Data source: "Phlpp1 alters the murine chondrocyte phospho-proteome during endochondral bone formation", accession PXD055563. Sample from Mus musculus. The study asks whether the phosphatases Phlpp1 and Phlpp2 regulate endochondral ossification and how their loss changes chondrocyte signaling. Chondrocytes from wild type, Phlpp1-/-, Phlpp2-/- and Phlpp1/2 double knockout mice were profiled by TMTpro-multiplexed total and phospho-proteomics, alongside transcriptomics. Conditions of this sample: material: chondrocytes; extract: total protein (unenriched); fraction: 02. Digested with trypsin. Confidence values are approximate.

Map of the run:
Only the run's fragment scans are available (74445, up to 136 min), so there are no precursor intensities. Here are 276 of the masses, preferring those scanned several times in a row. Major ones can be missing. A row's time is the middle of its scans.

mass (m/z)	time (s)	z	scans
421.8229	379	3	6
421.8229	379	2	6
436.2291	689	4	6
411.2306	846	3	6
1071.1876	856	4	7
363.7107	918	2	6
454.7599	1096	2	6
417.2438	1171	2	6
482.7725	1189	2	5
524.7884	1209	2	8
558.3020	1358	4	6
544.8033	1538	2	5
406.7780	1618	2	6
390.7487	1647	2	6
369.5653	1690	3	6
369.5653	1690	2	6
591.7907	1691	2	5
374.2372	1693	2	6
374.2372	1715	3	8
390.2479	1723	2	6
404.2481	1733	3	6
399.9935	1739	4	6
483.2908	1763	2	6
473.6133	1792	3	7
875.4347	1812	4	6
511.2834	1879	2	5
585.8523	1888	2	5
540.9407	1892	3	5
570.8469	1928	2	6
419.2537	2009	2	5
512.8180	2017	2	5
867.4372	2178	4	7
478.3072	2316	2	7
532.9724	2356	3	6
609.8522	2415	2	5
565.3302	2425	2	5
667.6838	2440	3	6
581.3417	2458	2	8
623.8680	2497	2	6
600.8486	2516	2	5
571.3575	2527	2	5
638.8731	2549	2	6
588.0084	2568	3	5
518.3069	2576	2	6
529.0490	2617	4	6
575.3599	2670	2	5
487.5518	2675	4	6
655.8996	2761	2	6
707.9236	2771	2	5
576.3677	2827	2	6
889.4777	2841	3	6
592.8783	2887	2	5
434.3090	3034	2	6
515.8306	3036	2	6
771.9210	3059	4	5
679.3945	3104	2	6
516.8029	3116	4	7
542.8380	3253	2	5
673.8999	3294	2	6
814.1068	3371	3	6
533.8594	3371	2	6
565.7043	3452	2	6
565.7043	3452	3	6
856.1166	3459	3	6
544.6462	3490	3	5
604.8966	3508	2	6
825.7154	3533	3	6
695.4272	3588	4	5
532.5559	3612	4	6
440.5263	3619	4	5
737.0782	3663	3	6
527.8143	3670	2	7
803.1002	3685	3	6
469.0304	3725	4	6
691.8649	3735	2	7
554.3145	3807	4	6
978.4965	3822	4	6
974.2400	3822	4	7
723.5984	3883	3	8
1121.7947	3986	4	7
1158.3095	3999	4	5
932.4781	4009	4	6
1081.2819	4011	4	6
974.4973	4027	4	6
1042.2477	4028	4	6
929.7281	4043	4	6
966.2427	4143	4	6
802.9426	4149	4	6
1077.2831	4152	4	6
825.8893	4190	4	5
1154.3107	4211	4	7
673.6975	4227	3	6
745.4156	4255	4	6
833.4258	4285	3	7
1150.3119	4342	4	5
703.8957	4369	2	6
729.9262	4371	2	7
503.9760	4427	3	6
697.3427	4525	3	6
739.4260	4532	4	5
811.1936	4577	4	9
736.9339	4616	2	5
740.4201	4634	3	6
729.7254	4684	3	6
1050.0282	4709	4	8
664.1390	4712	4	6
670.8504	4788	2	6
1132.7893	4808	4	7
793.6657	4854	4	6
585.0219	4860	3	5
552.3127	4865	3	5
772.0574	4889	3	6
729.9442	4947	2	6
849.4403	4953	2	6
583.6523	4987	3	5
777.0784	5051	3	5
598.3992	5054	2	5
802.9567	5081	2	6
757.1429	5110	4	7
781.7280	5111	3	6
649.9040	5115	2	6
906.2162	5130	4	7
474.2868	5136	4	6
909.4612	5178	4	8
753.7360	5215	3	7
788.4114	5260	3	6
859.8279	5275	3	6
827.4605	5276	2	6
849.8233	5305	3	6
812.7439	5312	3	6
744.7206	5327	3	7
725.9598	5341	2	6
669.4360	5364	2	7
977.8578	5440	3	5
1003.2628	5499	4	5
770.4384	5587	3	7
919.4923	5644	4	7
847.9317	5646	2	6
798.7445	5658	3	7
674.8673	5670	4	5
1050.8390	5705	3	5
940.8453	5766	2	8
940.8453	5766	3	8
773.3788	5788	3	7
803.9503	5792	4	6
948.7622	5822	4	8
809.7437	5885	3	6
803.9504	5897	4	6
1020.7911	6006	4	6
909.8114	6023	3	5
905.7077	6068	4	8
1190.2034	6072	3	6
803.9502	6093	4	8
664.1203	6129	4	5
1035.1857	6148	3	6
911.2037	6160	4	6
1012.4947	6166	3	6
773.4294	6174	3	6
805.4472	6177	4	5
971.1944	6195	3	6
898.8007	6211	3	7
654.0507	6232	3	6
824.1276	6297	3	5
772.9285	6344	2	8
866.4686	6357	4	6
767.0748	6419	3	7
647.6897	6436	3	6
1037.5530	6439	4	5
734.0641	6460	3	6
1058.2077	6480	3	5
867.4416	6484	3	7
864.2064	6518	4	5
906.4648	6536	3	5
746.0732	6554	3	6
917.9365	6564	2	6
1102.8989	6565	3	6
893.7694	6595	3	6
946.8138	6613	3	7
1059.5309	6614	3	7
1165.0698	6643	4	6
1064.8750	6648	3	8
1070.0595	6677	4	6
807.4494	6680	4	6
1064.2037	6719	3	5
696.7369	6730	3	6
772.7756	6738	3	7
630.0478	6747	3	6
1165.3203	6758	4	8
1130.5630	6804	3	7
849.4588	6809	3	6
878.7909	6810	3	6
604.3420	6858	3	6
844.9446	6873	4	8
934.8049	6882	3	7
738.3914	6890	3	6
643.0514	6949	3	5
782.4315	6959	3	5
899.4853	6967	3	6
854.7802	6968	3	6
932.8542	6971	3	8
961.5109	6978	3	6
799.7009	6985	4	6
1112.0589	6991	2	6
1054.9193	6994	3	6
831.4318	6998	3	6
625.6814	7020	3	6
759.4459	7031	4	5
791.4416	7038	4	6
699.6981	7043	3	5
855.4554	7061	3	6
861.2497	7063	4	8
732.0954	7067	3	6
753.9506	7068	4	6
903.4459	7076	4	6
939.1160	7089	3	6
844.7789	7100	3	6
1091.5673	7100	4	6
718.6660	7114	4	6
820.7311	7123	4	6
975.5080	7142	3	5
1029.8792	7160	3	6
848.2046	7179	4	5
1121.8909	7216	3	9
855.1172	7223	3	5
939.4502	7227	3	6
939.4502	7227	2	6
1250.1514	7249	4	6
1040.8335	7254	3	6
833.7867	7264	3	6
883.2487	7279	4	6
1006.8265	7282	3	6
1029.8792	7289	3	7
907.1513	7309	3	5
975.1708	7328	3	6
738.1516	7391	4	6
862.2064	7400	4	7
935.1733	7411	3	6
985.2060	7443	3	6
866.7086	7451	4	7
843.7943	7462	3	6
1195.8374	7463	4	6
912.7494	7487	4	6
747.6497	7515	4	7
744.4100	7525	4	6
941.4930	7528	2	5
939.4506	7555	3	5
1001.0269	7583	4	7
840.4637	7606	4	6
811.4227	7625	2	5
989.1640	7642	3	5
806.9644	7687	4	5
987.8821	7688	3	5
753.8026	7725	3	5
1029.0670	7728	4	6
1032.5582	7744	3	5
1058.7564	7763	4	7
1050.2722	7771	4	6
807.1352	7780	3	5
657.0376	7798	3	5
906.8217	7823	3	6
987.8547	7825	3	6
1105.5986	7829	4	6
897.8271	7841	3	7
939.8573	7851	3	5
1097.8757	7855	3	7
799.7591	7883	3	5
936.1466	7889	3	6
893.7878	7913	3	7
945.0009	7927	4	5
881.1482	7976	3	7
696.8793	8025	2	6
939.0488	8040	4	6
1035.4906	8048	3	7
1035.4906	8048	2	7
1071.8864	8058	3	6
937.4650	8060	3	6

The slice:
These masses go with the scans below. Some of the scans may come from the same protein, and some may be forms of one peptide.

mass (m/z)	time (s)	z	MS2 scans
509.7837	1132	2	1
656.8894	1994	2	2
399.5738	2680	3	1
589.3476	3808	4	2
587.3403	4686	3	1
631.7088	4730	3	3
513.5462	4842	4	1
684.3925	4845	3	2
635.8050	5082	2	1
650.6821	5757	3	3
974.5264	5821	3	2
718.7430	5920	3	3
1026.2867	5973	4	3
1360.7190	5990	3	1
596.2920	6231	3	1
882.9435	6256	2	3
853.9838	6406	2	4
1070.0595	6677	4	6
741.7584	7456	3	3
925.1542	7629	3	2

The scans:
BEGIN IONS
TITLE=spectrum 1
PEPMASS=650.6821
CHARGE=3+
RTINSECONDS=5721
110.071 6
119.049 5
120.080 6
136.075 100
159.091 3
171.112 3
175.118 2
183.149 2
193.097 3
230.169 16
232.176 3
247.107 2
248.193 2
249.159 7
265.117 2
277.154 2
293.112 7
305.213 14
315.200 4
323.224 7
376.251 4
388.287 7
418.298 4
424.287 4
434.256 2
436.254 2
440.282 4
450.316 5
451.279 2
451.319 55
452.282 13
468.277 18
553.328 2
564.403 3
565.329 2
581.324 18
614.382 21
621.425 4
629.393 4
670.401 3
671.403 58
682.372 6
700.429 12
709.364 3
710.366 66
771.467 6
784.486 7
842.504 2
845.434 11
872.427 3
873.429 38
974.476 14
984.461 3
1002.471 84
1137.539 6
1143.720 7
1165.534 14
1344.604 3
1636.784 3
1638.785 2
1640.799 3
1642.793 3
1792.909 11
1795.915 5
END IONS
Proposed peptide: (tmtpro)-FEEYEYLGYK(tmtpro) with an M+1 precursor (90%)
Protein: Prolyl 3-hydroxylase 2 (P3h2, Q8CG71)
Peak labels: {"imm. Y": 136.075, "b5": 1002.471, "b3": 710.366, "y3": 671.403, "y1": 451.319, "b4": 873.429, "y2": 614.382, "b2": 581.324, "intact tag": 305.213, "b6": 1165.534, "a5": 974.476, "b1": 452.282, "a4": 845.434, "y4": 784.486, "YL-28 internal": 249.159, "EY internal": 293.112, "a3": 682.372, "imm. F": 120.080, "a6": 1137.539, "a1": 424.287, "b5-18": 984.461, "LG internal": 171.112, "EY-28 internal": 265.117, "YL internal": 277.154, "a2": 553.328}

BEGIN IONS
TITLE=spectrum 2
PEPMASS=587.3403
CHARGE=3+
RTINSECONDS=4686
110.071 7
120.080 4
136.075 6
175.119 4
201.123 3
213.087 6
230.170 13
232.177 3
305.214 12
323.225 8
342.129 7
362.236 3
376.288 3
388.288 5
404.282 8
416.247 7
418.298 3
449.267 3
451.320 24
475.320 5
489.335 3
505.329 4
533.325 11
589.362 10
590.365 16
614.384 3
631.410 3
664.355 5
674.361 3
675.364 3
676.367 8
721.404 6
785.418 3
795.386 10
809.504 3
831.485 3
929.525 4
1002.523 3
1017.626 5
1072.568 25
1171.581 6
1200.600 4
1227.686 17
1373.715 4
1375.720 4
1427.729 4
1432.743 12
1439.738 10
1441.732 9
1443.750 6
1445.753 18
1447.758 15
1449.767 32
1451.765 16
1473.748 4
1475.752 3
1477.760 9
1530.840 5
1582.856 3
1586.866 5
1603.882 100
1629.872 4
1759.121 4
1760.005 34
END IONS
Proposed peptide: none found

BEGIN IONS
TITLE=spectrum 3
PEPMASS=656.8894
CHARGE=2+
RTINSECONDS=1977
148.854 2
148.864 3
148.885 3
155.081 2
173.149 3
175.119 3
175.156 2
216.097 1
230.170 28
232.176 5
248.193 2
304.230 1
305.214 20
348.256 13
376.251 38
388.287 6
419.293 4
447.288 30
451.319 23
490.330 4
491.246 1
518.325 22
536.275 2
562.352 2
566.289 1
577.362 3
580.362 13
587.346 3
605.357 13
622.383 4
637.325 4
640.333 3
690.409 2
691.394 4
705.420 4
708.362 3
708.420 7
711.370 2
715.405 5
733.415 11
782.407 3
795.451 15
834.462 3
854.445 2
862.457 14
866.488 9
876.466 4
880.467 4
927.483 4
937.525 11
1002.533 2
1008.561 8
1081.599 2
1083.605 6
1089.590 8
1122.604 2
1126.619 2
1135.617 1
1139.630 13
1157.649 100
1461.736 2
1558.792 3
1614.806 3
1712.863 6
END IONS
Proposed peptide: (tmtpro)-AAASQEK(tmtpro) (99%)
Protein: STE20/SPS1-related proline-alanine-rich protein kinase (Stk39, Q9Z1W9)
Peak labels: {"b1": 376.251, "b2": 447.288, "y1": 451.319, "b3": 518.325, "intact tag": 305.214, "y4": 795.451, "b6": 862.457, "y2": 580.362, "a1": 348.256, "b4": 605.357, "y6": 937.525, "b5": 733.415, "y5": 866.488, "y3": 708.420, "b5-18": 715.405, "a2": 419.293, "a3": 490.330, "a5": 705.420, "y3-17": 691.394, "a6": 834.462, "b4-18": 587.346, "a4": 577.362, "y2-18": 562.352, "y3-18": 690.409, "SQ internal": 216.097}

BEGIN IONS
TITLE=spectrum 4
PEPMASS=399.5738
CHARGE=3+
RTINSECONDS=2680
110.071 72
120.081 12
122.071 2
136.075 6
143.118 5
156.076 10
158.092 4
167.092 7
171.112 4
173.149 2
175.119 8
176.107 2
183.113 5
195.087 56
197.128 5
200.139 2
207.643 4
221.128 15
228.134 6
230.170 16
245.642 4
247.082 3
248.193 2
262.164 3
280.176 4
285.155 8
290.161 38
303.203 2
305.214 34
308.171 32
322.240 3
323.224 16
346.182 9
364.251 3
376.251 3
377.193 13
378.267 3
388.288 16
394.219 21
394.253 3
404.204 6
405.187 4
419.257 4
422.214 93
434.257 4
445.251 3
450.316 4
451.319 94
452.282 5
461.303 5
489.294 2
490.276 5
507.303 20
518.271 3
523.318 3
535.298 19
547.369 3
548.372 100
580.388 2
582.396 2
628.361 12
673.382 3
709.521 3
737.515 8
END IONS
Proposed peptide: HGLNINPK(tmtpro) (99%)
Protein: Prolyl 3-hydroxylase 2 (P3h2, Q8CG71)
Peak labels: {"y2": 548.372, "y1": 451.319, "b4": 422.214, "imm. H": 110.071, "b2": 195.087, "b3-18": 290.161, "intact tag": 305.214, "b3": 308.171, "a4": 394.219, "a5": 507.303, "b5": 535.298, "GLN internal": 285.155, "a2": 167.092, "LN internal": 228.134, "b4-18": 404.204, "GL-28 internal": 143.118, "GL internal": 171.112, "a3": 280.176, "b4-17": 405.187, "b5-17": 518.271, "LN-28 internal": 200.139}

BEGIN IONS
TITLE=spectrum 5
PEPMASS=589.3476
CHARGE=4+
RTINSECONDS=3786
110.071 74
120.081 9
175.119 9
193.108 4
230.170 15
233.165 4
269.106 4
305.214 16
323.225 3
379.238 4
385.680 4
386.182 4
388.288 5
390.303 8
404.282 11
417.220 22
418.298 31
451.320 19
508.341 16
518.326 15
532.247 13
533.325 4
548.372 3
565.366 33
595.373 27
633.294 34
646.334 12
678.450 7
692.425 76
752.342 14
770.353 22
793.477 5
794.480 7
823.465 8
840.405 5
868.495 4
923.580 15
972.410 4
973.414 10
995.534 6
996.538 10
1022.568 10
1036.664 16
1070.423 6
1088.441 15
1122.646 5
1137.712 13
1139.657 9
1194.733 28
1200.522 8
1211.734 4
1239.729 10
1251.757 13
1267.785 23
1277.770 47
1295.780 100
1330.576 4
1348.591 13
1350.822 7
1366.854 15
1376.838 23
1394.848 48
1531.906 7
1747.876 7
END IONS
Proposed peptide: (tmtpro)-K(tmtpro)GEITGTVHMPSGK(tmtpro) (99%)
Protein: Filamin-B (Flnb, Q80X90)
Peak labels: {"b7": 1295.780, "y4": 692.425, "imm. H": 110.071, "b8": 1394.848, "b7-18": 1277.770, "b6": 1194.733, "y3": 595.373, "a7": 1267.785, "b8-18": 1376.838, "y1": 451.320, "b4": 1036.664, "intact tag": 305.214, "y2": 508.341, "b3": 923.580, "a8": 1366.854, "b5": 1137.712, "y5": 823.465, "b9": 1531.906, "HM internal": 269.106}

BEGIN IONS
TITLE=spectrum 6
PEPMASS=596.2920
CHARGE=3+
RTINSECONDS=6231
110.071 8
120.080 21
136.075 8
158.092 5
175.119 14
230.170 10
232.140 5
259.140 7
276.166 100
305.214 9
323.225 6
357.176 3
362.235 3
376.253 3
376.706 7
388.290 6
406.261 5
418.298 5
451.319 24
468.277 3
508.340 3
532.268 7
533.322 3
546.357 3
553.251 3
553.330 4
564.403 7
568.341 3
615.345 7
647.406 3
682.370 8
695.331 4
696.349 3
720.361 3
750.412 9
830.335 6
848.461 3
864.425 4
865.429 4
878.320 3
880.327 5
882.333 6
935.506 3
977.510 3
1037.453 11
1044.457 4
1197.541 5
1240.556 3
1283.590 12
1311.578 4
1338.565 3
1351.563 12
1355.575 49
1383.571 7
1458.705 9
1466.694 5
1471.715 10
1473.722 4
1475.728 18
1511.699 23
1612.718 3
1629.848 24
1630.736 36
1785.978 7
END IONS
Proposed peptide: (tmtpro)-TFEMSDFIVDTR, carrying a sodium ion in place of a proton (+21.982 Da) at an undetermined site (90%)
Protein: Filamin-B (Flnb, Q80X90)
Peak labels: {"y2": 276.166, "b10": 1511.699, "imm. F": 120.080, "y1": 175.119, "b6": 1037.453, "intact tag": 305.214, "y6": 750.412, "b3": 682.370, "y2-17": 259.140, "y1-17": 158.092, "b1": 406.261, "b2": 553.330, "y9^2": 553.251}

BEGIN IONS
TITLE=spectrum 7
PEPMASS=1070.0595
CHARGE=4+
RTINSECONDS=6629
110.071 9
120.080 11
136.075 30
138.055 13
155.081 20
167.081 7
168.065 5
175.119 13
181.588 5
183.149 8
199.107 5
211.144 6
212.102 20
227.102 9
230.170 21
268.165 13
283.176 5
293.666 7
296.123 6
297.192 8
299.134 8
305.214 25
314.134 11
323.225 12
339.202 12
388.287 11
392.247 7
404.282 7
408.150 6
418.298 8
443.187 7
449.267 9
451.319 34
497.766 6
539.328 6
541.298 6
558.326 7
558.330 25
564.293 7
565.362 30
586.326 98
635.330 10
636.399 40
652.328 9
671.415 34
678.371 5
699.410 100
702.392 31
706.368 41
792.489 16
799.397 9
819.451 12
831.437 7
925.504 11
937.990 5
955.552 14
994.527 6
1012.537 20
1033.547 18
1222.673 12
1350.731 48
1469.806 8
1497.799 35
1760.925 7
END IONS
Proposed peptide: (tmtpro)-GSHIPESPLQFYVNYPNSGSVSAYGPGLVYGVANK(tmtpro) (90%)
Protein: Filamin-B (Flnb, Q80X90)
Peak labels: {"b4": 699.410, "b3": 586.326, "b10": 1350.731, "y3": 636.399, "b11": 1497.799, "a4": 671.415, "y1": 451.319, "imm. Y": 136.075, "y2": 565.362, "intact tag": 305.214, "a3": 558.330, "b7": 1012.537, "PN internal": 212.102, "GP internal": 155.081, "y5": 792.489, "y6": 955.552, "PGL internal": 268.165, "b9": 1222.673, "PLQ internal": 339.202, "PES internal": 314.134, "imm. F": 120.080, "b6": 925.504, "b2": 449.267, "PE internal": 227.102, "PESPLQ internal": 652.328, "imm. H": 110.071, "a11": 1469.806, "PNS internal": 299.134, "IP-28 internal": 183.149, "b3^2": 293.666, "PNSGS internal": 443.187, "IP internal": 211.144, "PES-18 internal": 296.123, "b7-18^2": 497.766, "b7-18": 994.527, "PE-28 internal": 199.107}

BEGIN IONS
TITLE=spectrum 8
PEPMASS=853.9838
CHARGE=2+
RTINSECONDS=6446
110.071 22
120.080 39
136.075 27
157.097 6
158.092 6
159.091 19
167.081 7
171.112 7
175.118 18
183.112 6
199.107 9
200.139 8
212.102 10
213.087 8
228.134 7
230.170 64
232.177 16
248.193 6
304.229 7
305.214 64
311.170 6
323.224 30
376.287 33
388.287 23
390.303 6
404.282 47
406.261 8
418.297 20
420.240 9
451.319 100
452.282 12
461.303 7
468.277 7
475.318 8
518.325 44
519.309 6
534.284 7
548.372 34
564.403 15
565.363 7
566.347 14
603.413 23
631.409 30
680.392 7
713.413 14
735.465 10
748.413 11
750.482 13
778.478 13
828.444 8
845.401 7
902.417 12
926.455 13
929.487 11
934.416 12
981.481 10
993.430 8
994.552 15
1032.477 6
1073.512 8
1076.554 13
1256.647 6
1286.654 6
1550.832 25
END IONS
Proposed peptide: (tmtpro)-VNLFTDFDK(tmtpro) (99%)
Protein: Eukaryotic translation initiation factor 3 subunit B (Eif3b, Q8JZQ9)
Peak labels: {"y1": 451.319, "intact tag": 305.214, "b1": 404.282, "b2": 518.325, "imm. F": 120.080, "a1": 376.287, "b3": 631.409, "a3": 603.413, "b6": 994.552, "y3": 713.413, "y2": 566.347, "b4": 778.478, "y6": 1076.554, "a4": 750.482, "y5": 929.487, "y4": 828.444, "b8": 1256.647, "y8-17": 1286.654}

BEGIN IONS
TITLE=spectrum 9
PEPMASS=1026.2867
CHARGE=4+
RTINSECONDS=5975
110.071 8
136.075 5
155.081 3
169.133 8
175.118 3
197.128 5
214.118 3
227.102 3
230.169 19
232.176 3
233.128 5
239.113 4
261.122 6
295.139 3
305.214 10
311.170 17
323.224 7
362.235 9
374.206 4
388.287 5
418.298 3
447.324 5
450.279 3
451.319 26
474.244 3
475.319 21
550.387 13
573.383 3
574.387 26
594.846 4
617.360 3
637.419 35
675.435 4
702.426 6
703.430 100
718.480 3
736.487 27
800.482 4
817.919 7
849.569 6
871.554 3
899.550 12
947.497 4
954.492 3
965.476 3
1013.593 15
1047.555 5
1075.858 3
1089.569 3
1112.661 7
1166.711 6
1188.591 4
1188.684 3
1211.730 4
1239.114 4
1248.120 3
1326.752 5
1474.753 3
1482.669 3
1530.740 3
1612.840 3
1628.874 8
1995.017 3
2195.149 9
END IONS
Proposed peptide: (tmtpro)-GLVEPVNVVDNGDGTHTVTYTPSQEGPYIVSVK(tmtpro), carrying a sodium ion in place of a proton (+21.982 Da) at an undetermined site (90%)
Protein: Filamin-B (Flnb, Q80X90)
Peak labels: {"b4": 703.430, "y3": 637.419, "y4": 736.487, "b3": 574.387, "y1": 451.319, "b2": 475.319, "PVN internal": 311.170, "b7": 1013.593, "y2": 550.387, "b6": 899.550, "intact tag": 305.214, "b1": 362.235, "y17": 2195.149, "imm. H": 110.071, "PV-28 internal": 169.133, "b8": 1112.661, "PY internal": 261.122, "y5": 849.569, "y8": 1166.711, "a2": 447.324, "PV internal": 197.128, "b10": 1326.752, "imm. Y": 136.075, "y16^2": 1047.555, "PY-28 internal": 233.128, "b9": 1211.730, "b5": 800.482, "a4": 675.435, "PYI internal": 374.206, "y14^2": 947.497, "TH internal": 239.113, "y15": 1995.017, "VN internal": 214.118, "b13": 1612.840, "y17-17^2": 1089.569, "y4-18": 718.480, "EP internal": 227.102, "a6": 871.554, "b16^2": 954.492, "GP internal": 155.081}

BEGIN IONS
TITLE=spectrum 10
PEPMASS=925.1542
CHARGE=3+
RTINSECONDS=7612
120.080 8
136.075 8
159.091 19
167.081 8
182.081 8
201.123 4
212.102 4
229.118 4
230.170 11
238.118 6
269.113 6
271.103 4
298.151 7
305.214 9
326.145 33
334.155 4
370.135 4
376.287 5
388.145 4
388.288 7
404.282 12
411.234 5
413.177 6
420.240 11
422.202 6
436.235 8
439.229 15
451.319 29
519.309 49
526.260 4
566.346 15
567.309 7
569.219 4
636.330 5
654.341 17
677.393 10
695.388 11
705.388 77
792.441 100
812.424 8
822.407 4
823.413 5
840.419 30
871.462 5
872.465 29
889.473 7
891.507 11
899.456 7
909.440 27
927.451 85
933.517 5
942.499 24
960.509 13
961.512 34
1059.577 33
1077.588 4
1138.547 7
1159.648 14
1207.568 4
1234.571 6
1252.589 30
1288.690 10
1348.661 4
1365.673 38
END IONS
Proposed peptide: (tmtpro)-DFSWSPGGNIIAFWVPEDK(tmtpro) (99%)
Protein: Eukaryotic translation initiation factor 3 subunit B (Eif3b, Q8JZQ9)
Peak labels: {"y4": 792.441, "b5": 927.451, "b10": 1365.673, "y6-18": 1059.577, "PGGN internal": 326.145, "b9": 1252.589, "b4": 840.419, "y1": 451.319, "b5-18": 909.440, "imm. W": 159.091, "b3": 654.341, "y2": 566.346, "PGGNI internal": 439.229, "y3": 695.388, "y5": 891.507, "b1": 420.240, "intact tag": 305.214, "a4": 812.424, "imm. F": 120.080, "a5": 899.456, "b2": 567.309, "b8": 1138.547, "b9-18": 1234.571, "b3-18": 636.330, "PGG internal": 212.102, "y6": 1077.588, "FW internal": 334.155, "b4-18": 822.407}

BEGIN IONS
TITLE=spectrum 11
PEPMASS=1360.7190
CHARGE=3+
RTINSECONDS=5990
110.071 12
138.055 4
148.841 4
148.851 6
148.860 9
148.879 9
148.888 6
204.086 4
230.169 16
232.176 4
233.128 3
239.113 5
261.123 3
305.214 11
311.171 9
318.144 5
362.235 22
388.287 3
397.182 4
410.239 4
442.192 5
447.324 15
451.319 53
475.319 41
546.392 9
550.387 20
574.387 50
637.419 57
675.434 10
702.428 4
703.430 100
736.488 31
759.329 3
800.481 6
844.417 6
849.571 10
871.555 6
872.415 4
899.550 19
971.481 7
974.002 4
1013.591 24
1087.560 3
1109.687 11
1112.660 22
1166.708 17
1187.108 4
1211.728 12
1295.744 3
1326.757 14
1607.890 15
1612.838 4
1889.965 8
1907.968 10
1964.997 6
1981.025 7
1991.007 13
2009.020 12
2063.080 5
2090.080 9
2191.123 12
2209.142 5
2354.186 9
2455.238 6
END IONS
Against scan 9, the neutral mass is about 21.98 Da lighter. Shared peaks include scan 9's b10, b13, y1, y2, y3, y4, y5 and y8.
Proposed peptide: (tmtpro)-GLVEPVNVVDNGDGTHTVTYTPSQEGPYIVSVK(tmtpro) (99%)
Protein: Filamin-B (Flnb, Q80X90)
Peak labels: {"b4": 703.430, "y3": 637.419, "y1": 451.319, "b3": 574.387, "b2": 475.319, "y4": 736.488, "b7": 1013.591, "b8": 1112.660, "b1": 362.235, "y2": 550.387, "b6": 899.550, "y8": 1166.708, "a2": 447.324, "y12": 1607.890, "b10": 1326.757, "b17-18": 1991.007, "b17": 2009.020, "imm. H": 110.071, "b9": 1211.728, "b19-18": 2191.123, "y7": 1109.687, "intact tag": 305.214, "b16": 1907.968, "y5": 849.571, "a4": 675.434, "PVN internal": 311.171, "b18-18": 2090.080, "b20-18": 2354.186, "a3": 546.392, "b16-18": 1889.965, "a17": 1981.025, "a6": 871.555, "b21-18": 2455.238, "b5": 800.481, "TH internal": 239.113, "b19": 2209.142, "PSQE internal": 442.192, "GPY internal": 318.144, "PVNV internal": 410.239, "b13": 1612.838, "GTHT internal": 397.182, "y9": 1295.744, "PY-28 internal": 233.128, "PY internal": 261.123}

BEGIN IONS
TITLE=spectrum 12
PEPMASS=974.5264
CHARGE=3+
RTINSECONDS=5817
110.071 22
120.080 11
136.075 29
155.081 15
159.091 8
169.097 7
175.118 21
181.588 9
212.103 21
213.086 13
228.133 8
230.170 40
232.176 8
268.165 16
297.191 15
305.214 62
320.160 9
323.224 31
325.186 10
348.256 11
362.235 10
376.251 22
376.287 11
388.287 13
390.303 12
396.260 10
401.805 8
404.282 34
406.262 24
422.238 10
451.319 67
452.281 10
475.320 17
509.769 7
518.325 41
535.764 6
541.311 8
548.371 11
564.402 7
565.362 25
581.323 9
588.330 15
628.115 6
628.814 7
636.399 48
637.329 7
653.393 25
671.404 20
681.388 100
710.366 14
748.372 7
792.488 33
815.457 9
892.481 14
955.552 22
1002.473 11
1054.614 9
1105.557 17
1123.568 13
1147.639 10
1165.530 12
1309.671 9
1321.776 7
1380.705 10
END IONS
Compared with scan 7, this peptide measures about 1355.65 Da lighter. The peaks in common include scan 7's y1, y2, y3, y5 and y6.
Proposed peptide: (tmtpro)-VNYPNSGSVSAYGPGLVYGVANK(tmtpro) (99%)
Protein: Filamin-B (Flnb, Q80X90)
Peak labels: {"b3": 681.388, "y1": 451.319, "intact tag": 305.214, "y3": 636.399, "b2": 518.325, "b1": 404.282, "y5": 792.488, "imm. Y": 136.075, "y2": 565.362, "a3": 653.393, "y6": 955.552, "PN internal": 212.103, "b8-18": 1105.557, "PGL internal": 268.165, "GP internal": 155.081, "b5": 892.481, "b8": 1123.568, "a1": 376.287, "b11": 1380.705, "GPGL internal": 325.186, "b10": 1309.671, "VYG internal": 320.160, "y7": 1054.614, "GVA internal": 228.133, "y10": 1321.776}

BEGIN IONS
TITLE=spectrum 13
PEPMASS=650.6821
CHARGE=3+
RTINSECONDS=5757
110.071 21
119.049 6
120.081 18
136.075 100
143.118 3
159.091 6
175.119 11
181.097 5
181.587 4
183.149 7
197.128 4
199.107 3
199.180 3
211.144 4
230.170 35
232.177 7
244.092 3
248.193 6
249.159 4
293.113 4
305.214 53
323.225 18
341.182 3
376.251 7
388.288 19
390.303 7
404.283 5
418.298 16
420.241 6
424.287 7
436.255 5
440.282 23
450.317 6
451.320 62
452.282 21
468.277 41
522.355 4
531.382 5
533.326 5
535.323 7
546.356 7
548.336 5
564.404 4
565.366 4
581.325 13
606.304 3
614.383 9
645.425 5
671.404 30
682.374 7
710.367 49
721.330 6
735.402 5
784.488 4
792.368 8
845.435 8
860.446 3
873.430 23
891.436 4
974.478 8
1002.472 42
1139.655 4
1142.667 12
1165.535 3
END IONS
Proposed peptide: (tmtpro)-FEEYEYLGYK(tmtpro) with an M+1 precursor (90%)
Protein: Prolyl 3-hydroxylase 2 (P3h2, Q8CG71)
Peak labels: {"imm. Y": 136.075, "y1": 451.320, "intact tag": 305.214, "b3": 710.367, "b5": 1002.472, "y3": 671.404, "b4": 873.430, "b1": 452.282, "imm. F": 120.081, "b2": 581.325, "y2": 614.383, "a5": 974.478, "a4": 845.435, "a1": 424.287, "a3": 682.374, "EY internal": 293.113, "y4": 784.488, "b6": 1165.535}

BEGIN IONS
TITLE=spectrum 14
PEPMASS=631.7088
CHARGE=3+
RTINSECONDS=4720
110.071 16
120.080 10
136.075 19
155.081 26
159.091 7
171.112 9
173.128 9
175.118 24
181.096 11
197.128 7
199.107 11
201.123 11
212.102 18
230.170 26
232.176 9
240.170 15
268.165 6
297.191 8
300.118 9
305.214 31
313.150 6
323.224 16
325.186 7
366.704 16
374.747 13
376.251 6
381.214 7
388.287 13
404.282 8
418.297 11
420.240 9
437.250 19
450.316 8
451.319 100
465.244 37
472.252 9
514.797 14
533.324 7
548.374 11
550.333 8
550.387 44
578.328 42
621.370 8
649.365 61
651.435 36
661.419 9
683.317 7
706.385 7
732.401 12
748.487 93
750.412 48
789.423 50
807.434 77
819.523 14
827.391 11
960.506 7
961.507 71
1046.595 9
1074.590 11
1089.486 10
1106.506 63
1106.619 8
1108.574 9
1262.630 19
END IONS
Proposed peptide: (tmtpro)-C(cam)LATGPGIAPTVK(tmtpro) (99%)
Protein: Filamin-B (Flnb, Q80X90)
Peak labels: {"y1": 451.319, "y4": 748.487, "b5": 807.434, "b7": 961.507, "b3": 649.365, "b5-18": 789.423, "b4": 750.412, "y2": 550.387, "b2": 578.328, "b1": 465.244, "y3": 651.435, "intact tag": 305.214, "GP internal": 155.081, "a1": 437.250, "GPG internal": 212.102, "y5": 819.523, "y4^2": 374.747, "b4-18": 732.401, "PT internal": 199.107, "PT-18 internal": 181.096, "b8": 1074.590, "TV internal": 201.123, "GI internal": 171.112, "TV-28 internal": 173.128, "a8": 1046.595, "a3": 621.370, "a2": 550.333, "GPGI internal": 325.186, "PGI internal": 268.165, "TGPG internal": 313.150}

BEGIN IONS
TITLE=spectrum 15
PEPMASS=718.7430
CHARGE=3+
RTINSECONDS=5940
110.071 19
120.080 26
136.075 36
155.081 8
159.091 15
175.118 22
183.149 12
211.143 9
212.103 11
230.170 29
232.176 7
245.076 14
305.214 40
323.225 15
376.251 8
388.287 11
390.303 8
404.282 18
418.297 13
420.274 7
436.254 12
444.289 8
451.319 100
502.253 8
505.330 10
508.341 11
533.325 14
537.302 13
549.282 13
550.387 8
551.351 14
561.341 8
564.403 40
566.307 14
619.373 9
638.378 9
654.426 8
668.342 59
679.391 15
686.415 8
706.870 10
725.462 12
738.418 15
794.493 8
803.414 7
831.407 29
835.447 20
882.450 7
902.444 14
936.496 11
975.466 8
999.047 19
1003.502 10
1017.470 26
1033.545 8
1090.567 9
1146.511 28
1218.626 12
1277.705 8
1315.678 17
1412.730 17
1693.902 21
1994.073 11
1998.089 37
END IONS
Proposed peptide: (tmtpro)-RPLAPPGAGPGAELPFFR (99%)
Protein: Prolyl 3-hydroxylase 2 (P3h2, Q8CG71)
Peak labels: {"intact tag": 305.214, "imm. F": 120.080, "y1": 175.118, "y17": 1693.902, "y14": 1412.730, "y13": 1315.678, "b13^2": 738.418, "y5": 679.391, "y4": 566.307, "y4-17": 549.282, "b4-17": 725.462, "y12": 1218.626, "y8": 936.496, "GPG internal": 212.103, "y14^2": 706.870, "y10": 1090.567, "b11^2": 638.378, "b9^2": 561.341, "b3-17": 654.426, "y9": 1033.545, "b5^2": 420.274}
Apparently also in the isolation window: (tmtpro)-MTMYADEVESQLK(tmtpro) (3+), giving y1 451.319, b2 537.302, y2 564.403, b3 668.342, b4 831.407, b5 902.444, b6 1017.470, b7 1146.511

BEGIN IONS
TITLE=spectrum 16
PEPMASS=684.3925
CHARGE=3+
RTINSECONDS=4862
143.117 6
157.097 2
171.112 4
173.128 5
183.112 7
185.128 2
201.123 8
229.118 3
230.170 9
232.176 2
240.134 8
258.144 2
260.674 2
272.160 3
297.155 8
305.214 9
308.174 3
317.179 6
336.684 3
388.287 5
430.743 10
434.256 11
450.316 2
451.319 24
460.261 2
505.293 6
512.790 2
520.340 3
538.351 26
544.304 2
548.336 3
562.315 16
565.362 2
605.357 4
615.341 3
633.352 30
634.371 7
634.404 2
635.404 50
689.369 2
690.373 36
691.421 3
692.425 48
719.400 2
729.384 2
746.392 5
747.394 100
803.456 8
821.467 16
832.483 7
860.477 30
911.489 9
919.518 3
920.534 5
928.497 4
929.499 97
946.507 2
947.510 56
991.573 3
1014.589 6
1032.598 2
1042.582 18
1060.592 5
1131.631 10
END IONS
Proposed peptide: (tmtpro)-EAGAGGLSIAVEGPSK(tmtpro) (99%)
Protein: Filamin-B (Flnb, Q80X90) (or a close relative)
Peak labels: {"b6": 747.394, "b8-18": 929.499, "b8": 947.510, "y3": 635.404, "y4": 692.425, "b5": 690.373, "b4": 633.352, "b7": 860.477, "y2": 538.351, "y1": 451.319, "b9-18": 1042.582, "y5": 821.467, "b3": 562.315, "b1": 434.256, "b10": 1131.631, "intact tag": 305.214, "LS internal": 201.123, "GLS-18 internal": 240.134, "y5-18": 803.456, "a7": 832.483, "LS-18 internal": 183.112, "b2": 505.293, "GL-28 internal": 143.117, "b9": 1060.592, "y6": 920.534, "LS-28 internal": 173.128, "GL internal": 171.112, "a4": 605.357, "b4-18": 615.341, "SIA internal": 272.160, "y2-18": 520.340, "a8": 919.518, "VE internal": 229.118, "y7": 991.573, "a9": 1032.598, "b6-18": 729.384, "a6": 719.400, "IA internal": 185.128, "GLS internal": 258.144, "b3-18": 544.304, "y2-18^2": 260.674}

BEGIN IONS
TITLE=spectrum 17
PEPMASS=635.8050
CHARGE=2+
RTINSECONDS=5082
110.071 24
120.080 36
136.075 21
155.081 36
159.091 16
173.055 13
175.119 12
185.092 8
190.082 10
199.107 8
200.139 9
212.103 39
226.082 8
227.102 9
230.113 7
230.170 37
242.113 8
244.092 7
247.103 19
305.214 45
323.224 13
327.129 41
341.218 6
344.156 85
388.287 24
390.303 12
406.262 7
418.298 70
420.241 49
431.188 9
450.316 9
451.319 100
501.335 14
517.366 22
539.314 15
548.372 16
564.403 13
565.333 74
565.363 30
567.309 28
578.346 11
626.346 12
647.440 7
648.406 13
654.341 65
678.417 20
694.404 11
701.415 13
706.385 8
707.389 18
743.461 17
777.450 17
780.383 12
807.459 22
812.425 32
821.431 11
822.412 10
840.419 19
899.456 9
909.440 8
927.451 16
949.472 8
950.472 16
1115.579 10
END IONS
Compared with scan 10, the neutral mass is about 1502.85 Da lighter. Recurring here: scan 10's b1, b2, b3, b4 and b5.
Proposed peptide: (tmtpro)-DFSWSPGGN (99%)
Protein: Eukaryotic translation initiation factor 3 subunit B (Eif3b, Q8JZQ9)
Peak labels: {"y4": 344.156, "b3": 654.341, "b1": 420.241, "intact tag": 305.214, "y4-17": 327.129, "PGG internal": 212.103, "imm. F": 120.080, "a4": 812.425, "b2": 567.309, "y3": 247.103, "b4": 840.419, "imm. W": 159.091, "b5": 927.451, "a2": 539.314, "y2-17": 173.055, "a3": 626.346, "y2": 190.082, "b4-18": 822.412, "y5": 431.188, "a5": 899.456, "b5-18": 909.440, "SPG internal": 242.113}

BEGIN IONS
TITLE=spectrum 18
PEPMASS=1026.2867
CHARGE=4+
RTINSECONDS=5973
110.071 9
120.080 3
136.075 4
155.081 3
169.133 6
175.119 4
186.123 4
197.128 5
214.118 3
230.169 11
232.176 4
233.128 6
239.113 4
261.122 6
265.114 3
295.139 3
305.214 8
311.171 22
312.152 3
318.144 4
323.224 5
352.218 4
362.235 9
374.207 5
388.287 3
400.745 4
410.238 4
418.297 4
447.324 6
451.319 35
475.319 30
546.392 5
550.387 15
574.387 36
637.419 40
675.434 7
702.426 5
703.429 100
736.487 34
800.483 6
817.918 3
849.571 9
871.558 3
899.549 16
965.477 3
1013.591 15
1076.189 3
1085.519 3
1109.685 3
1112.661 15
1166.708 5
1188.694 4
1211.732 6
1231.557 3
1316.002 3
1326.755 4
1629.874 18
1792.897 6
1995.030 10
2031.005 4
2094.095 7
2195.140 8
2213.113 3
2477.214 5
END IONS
Same precursor as scan 9 and at about the same time. Shared peaks include scan 9's y1, y2, y3, y4, y5, y8, y15 and y17.
Proposed peptide: (tmtpro)-GLVEPVNVVDNGDGTHTVTYTPSQEGPYIVSVK(tmtpro) and a sodium ion in place of a proton (+21.982 Da), position not fixed by the fragments (90%)
Protein: Filamin-B (Flnb, Q80X90)
Peak labels: {"b4": 703.429, "y3": 637.419, "b3": 574.387, "y1": 451.319, "y4": 736.487, "b2": 475.319, "PVN internal": 311.171, "y12": 1629.874, "b6": 899.549, "b8": 1112.661, "b7": 1013.591, "y2": 550.387, "y15": 1995.030, "imm. H": 110.071, "b1": 362.235, "y5": 849.571, "intact tag": 305.214, "y17": 2195.140, "a4": 675.434, "y16": 2094.095, "PY internal": 261.122, "a2": 447.324, "PY-28 internal": 233.128, "b5": 800.483, "PV-28 internal": 169.133, "b9": 1211.732, "PYI internal": 374.207, "y8": 1166.708, "PV internal": 197.128, "a3": 546.392, "b10": 1326.755, "GPY internal": 318.144, "imm. Y": 136.075, "PVNV internal": 410.238, "VN-28 internal": 186.123, "TH internal": 239.113, "GP internal": 155.081, "y7": 1109.685, "a6": 871.558, "VN internal": 214.118}

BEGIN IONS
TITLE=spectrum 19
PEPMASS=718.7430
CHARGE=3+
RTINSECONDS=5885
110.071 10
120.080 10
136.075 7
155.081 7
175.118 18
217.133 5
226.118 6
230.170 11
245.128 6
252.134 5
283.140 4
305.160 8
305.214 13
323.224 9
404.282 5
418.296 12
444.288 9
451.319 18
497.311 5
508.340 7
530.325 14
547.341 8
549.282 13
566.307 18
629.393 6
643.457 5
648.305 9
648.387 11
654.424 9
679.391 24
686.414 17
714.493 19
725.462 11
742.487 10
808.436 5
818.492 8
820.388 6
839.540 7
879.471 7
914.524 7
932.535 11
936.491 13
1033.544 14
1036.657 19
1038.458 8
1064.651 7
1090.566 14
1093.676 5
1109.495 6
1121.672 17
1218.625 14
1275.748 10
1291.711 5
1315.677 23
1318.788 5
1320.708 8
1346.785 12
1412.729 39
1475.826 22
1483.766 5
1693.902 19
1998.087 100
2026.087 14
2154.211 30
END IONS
Same precursor as scan 15. Shared peaks include that scan's y5, y8, y9, y10, y12, y13, y14 and y17.
Proposed peptide: (tmtpro)-RPLAPPGAGPGAELPFFR (99%)
Protein: Prolyl 3-hydroxylase 2 (P3h2, Q8CG71)
Peak labels: {"y14": 1412.729, "prec": 2154.211, "y5": 679.391, "y13": 1315.677, "b13": 1475.826, "a4": 714.493, "a8": 1036.657, "y17": 1693.902, "y4": 566.307, "y1": 175.118, "b9": 1121.672, "y9": 1033.544, "y12": 1218.625, "y10": 1090.566, "y8": 936.491, "intact tag": 305.214, "y4-17": 549.282, "b12": 1346.785, "b4-17": 725.462, "b11": 1275.748, "imm. F": 120.080, "b4": 742.487, "b3-17": 654.424, "y2-17": 305.160, "b8": 1064.651, "b5": 839.540, "PG internal": 155.081, "y7": 879.471, "PF internal": 245.128, "PGA internal": 226.118, "a9": 1093.676, "PF-28 internal": 217.133, "a12": 1318.788, "b7^2": 497.311, "y6": 808.436, "a3": 643.457, "y15": 1483.766, "PPG internal": 252.134, "PGAG internal": 283.140}

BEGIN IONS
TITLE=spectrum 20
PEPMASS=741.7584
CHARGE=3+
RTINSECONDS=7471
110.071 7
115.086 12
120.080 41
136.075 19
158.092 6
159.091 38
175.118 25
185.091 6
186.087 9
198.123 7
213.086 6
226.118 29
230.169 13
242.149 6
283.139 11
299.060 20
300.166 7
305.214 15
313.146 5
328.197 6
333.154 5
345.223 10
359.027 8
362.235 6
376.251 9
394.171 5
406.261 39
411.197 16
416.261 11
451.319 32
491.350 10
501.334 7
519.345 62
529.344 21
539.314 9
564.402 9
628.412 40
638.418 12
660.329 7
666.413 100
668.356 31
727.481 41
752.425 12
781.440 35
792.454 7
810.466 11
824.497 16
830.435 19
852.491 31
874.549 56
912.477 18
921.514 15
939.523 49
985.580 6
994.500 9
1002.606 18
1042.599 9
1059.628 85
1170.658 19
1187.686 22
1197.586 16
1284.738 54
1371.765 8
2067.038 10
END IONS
Proposed peptide: (tmtpro)-TIFWSPQGQFVVLAGLR (99%)
Protein: Eukaryotic translation initiation factor 3 subunit B (Eif3b, Q8JZQ9)
Peak labels: {"b3": 666.413, "y10": 1059.628, "b2": 519.345, "y8": 874.549, "y12": 1284.738, "b5": 939.523, "y7": 727.481, "imm. F": 120.080, "y6": 628.412, "b1": 406.261, "imm. W": 159.091, "b4": 852.491, "PQ internal": 226.118, "y1": 175.118, "y11": 1187.686, "y5": 529.344, "y11-17": 1170.658, "y9": 1002.606, "a4": 824.497, "PQGQ internal": 411.197, "b5-18": 921.514, "intact tag": 305.214, "a3": 638.418, "y4": 416.261, "PQG internal": 283.139, "a2": 491.350, "y3": 345.223, "y10-17": 1042.599, "QG internal": 186.087, "y13": 1371.765, "PQ-28 internal": 198.123, "b2-18": 501.334, "y3-17": 328.197, "y9-17": 985.580, "y1-17": 158.092, "LAG internal": 242.149, "SP internal": 185.091, "GQF internal": 333.154}

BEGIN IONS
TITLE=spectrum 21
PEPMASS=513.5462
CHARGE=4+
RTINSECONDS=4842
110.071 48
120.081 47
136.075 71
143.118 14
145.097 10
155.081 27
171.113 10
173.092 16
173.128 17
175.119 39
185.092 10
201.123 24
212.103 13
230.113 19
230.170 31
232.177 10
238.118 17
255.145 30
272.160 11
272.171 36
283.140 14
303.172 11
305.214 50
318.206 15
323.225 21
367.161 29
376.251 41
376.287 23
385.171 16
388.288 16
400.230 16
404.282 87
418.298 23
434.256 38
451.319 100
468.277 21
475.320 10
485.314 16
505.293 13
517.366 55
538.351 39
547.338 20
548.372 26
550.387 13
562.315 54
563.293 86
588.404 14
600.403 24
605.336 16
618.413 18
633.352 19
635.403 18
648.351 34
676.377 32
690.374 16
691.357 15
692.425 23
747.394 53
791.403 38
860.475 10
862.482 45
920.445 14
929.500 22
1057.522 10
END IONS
The same neutral mass as scan 16, at another charge and at about the same time. The peaks in common include that scan's b4, b5, b6, b7, y1, y2, y3 and y4.
Proposed peptide: (tmtpro)-EAGAGGLSIAVEGPSK(tmtpro) (99%)
Protein: Filamin-B (Flnb, Q80X90) (or a close relative)
Peak labels: {"y1": 451.319, "b3": 562.315, "b6": 747.394, "intact tag": 305.214, "y2": 538.351, "b1": 434.256, "y4": 692.425, "b8-18": 929.500, "b4": 633.352, "y3": 635.403, "b5": 690.374, "y3^2": 318.206, "b2": 505.293, "SIA internal": 272.160, "b7": 860.475}

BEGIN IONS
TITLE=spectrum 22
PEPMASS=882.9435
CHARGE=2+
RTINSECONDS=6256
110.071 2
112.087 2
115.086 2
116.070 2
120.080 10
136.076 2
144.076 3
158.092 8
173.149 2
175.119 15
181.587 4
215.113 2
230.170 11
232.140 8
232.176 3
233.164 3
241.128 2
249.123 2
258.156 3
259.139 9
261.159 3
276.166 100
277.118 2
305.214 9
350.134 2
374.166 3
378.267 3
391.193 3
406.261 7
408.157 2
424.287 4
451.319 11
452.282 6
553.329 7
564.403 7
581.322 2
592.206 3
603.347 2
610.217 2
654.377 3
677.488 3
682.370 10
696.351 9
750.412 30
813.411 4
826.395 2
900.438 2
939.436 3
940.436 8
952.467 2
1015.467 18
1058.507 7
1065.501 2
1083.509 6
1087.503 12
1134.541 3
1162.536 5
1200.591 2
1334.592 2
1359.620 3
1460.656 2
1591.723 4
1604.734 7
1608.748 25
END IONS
Against scan 6, this peptide measures about 21.98 Da lighter. Shared peaks include that scan's b1, b2, b3, y1, y2 and y6. Moved by the same mass: scan 6's b6 to 1015.467.
Proposed peptide: (tmtpro)-TFEMSDFIVDTR (99%)
Protein: Filamin-B (Flnb, Q80X90)
Peak labels: {"y2": 276.166, "y6": 750.412, "b6": 1015.467, "y1": 175.119, "imm. F": 120.080, "b3": 682.370, "y2-17": 259.139, "intact tag": 305.214, "y1-17": 158.092, "b1": 406.261, "b2": 553.329, "y9": 1083.509, "b7": 1162.536, "b4": 813.411, "y11": 1359.620, "y3-17": 374.166, "a3": 654.377, "a7": 1134.541, "FI-28 internal": 233.164, "y3": 391.193, "FI internal": 261.159, "y2-18": 258.156, "a1": 378.267, "FE internal": 277.118, "FE-28 internal": 249.123, "SDF internal": 350.134, "b5": 900.438, "imm. R-17": 112.087, "y5": 603.347, "y8": 952.467, "FEM internal": 408.157, "y9-18": 1065.501}

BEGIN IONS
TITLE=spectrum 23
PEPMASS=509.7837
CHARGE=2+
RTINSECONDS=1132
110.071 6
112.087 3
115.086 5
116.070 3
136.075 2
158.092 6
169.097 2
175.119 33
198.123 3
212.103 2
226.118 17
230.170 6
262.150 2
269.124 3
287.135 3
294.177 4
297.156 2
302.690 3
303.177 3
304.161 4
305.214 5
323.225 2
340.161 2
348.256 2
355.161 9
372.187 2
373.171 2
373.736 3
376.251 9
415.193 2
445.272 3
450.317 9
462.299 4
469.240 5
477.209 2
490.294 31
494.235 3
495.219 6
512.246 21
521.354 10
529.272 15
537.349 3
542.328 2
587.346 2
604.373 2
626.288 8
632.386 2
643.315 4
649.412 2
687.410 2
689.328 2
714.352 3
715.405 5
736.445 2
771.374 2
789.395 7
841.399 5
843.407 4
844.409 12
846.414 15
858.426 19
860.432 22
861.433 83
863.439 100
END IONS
Proposed peptide: unassigned

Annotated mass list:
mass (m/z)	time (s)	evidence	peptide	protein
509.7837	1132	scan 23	unlabelled	-
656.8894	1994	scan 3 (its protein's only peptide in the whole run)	(tmtpro)-AAASQEK(tmtpro)	Stk39 (rests on one peptide)
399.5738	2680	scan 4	HGLNINPK(tmtpro)	P3h2
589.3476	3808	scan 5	(tmtpro)-K(tmtpro)GEITGTVHMPSGK(tmtpro)	Flnb
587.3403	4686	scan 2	unlabelled	-
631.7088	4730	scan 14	(tmtpro)-C(cam)LATGPGIAPTVK(tmtpro)	Flnb
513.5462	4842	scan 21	(tmtpro)-EAGAGGLSIAVEGPSK(tmtpro)	Flnb (or a close relative)
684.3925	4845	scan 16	(tmtpro)-EAGAGGLSIAVEGPSK(tmtpro)	Flnb (or a close relative)
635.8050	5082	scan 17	(tmtpro)-DFSWSPGGN	Eif3b
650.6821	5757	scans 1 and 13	(tmtpro)-FEEYEYLGYK(tmtpro) with an M+1 precursor	P3h2
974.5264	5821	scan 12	(tmtpro)-VNYPNSGSVSAYGPGLVYGVANK(tmtpro)	Flnb
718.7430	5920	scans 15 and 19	(tmtpro)-RPLAPPGAGPGAELPFFR	P3h2
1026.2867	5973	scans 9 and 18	(tmtpro)-GLVEPVNVVDNGDGTHTVTYTPSQEGPYIVSVK(tmtpro) and a sodium ion in place of a proton (+21.982 Da), position not fixed by the fragments	Flnb
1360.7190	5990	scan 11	(tmtpro)-GLVEPVNVVDNGDGTHTVTYTPSQEGPYIVSVK(tmtpro)	Flnb
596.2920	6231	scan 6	(tmtpro)-TFEMSDFIVDTR + a sodium ion in place of a proton (+21.982 Da) (site open)	Flnb
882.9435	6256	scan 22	(tmtpro)-TFEMSDFIVDTR	Flnb
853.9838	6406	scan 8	(tmtpro)-VNLFTDFDK(tmtpro)	Eif3b
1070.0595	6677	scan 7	(tmtpro)-GSHIPESPLQFYVNYPNSGSVSAYGPGLVYGVANK(tmtpro)	Flnb
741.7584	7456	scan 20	(tmtpro)-TIFWSPQGQFVVLAGLR	Eif3b
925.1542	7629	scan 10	(tmtpro)-DFSWSPGGNIIAFWVPEDK(tmtpro)	Eif3b

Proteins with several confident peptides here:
- Scans 1, 4, 13, 15 and 19: 3 peptides of Prolyl 3-hydroxylase 2 (P3h2, Q8CG71). These scans cover residues 90-107, 252-261 and 693-700 of its 703 residues.
- Scans 5, 6, 7, 9, 11, 12, 14, 16, 18, 21 and 22: 7 peptides of Filamin-B (Flnb, Q80X90). These scans cover residues 1464-1496, 1617-1629, 1757-1770, 1804-1838, 2017-2028 and 2220-2235 of its 2602 residues. 1 of the peptides could also come from a close relative.
- Scans 8, 10, 17 and 20: 4 peptides of Eukaryotic translation initiation factor 3 subunit B (Eif3b, Q8JZQ9). These scans cover residues 252-260, 458-476 and 602-618 of its 803 residues.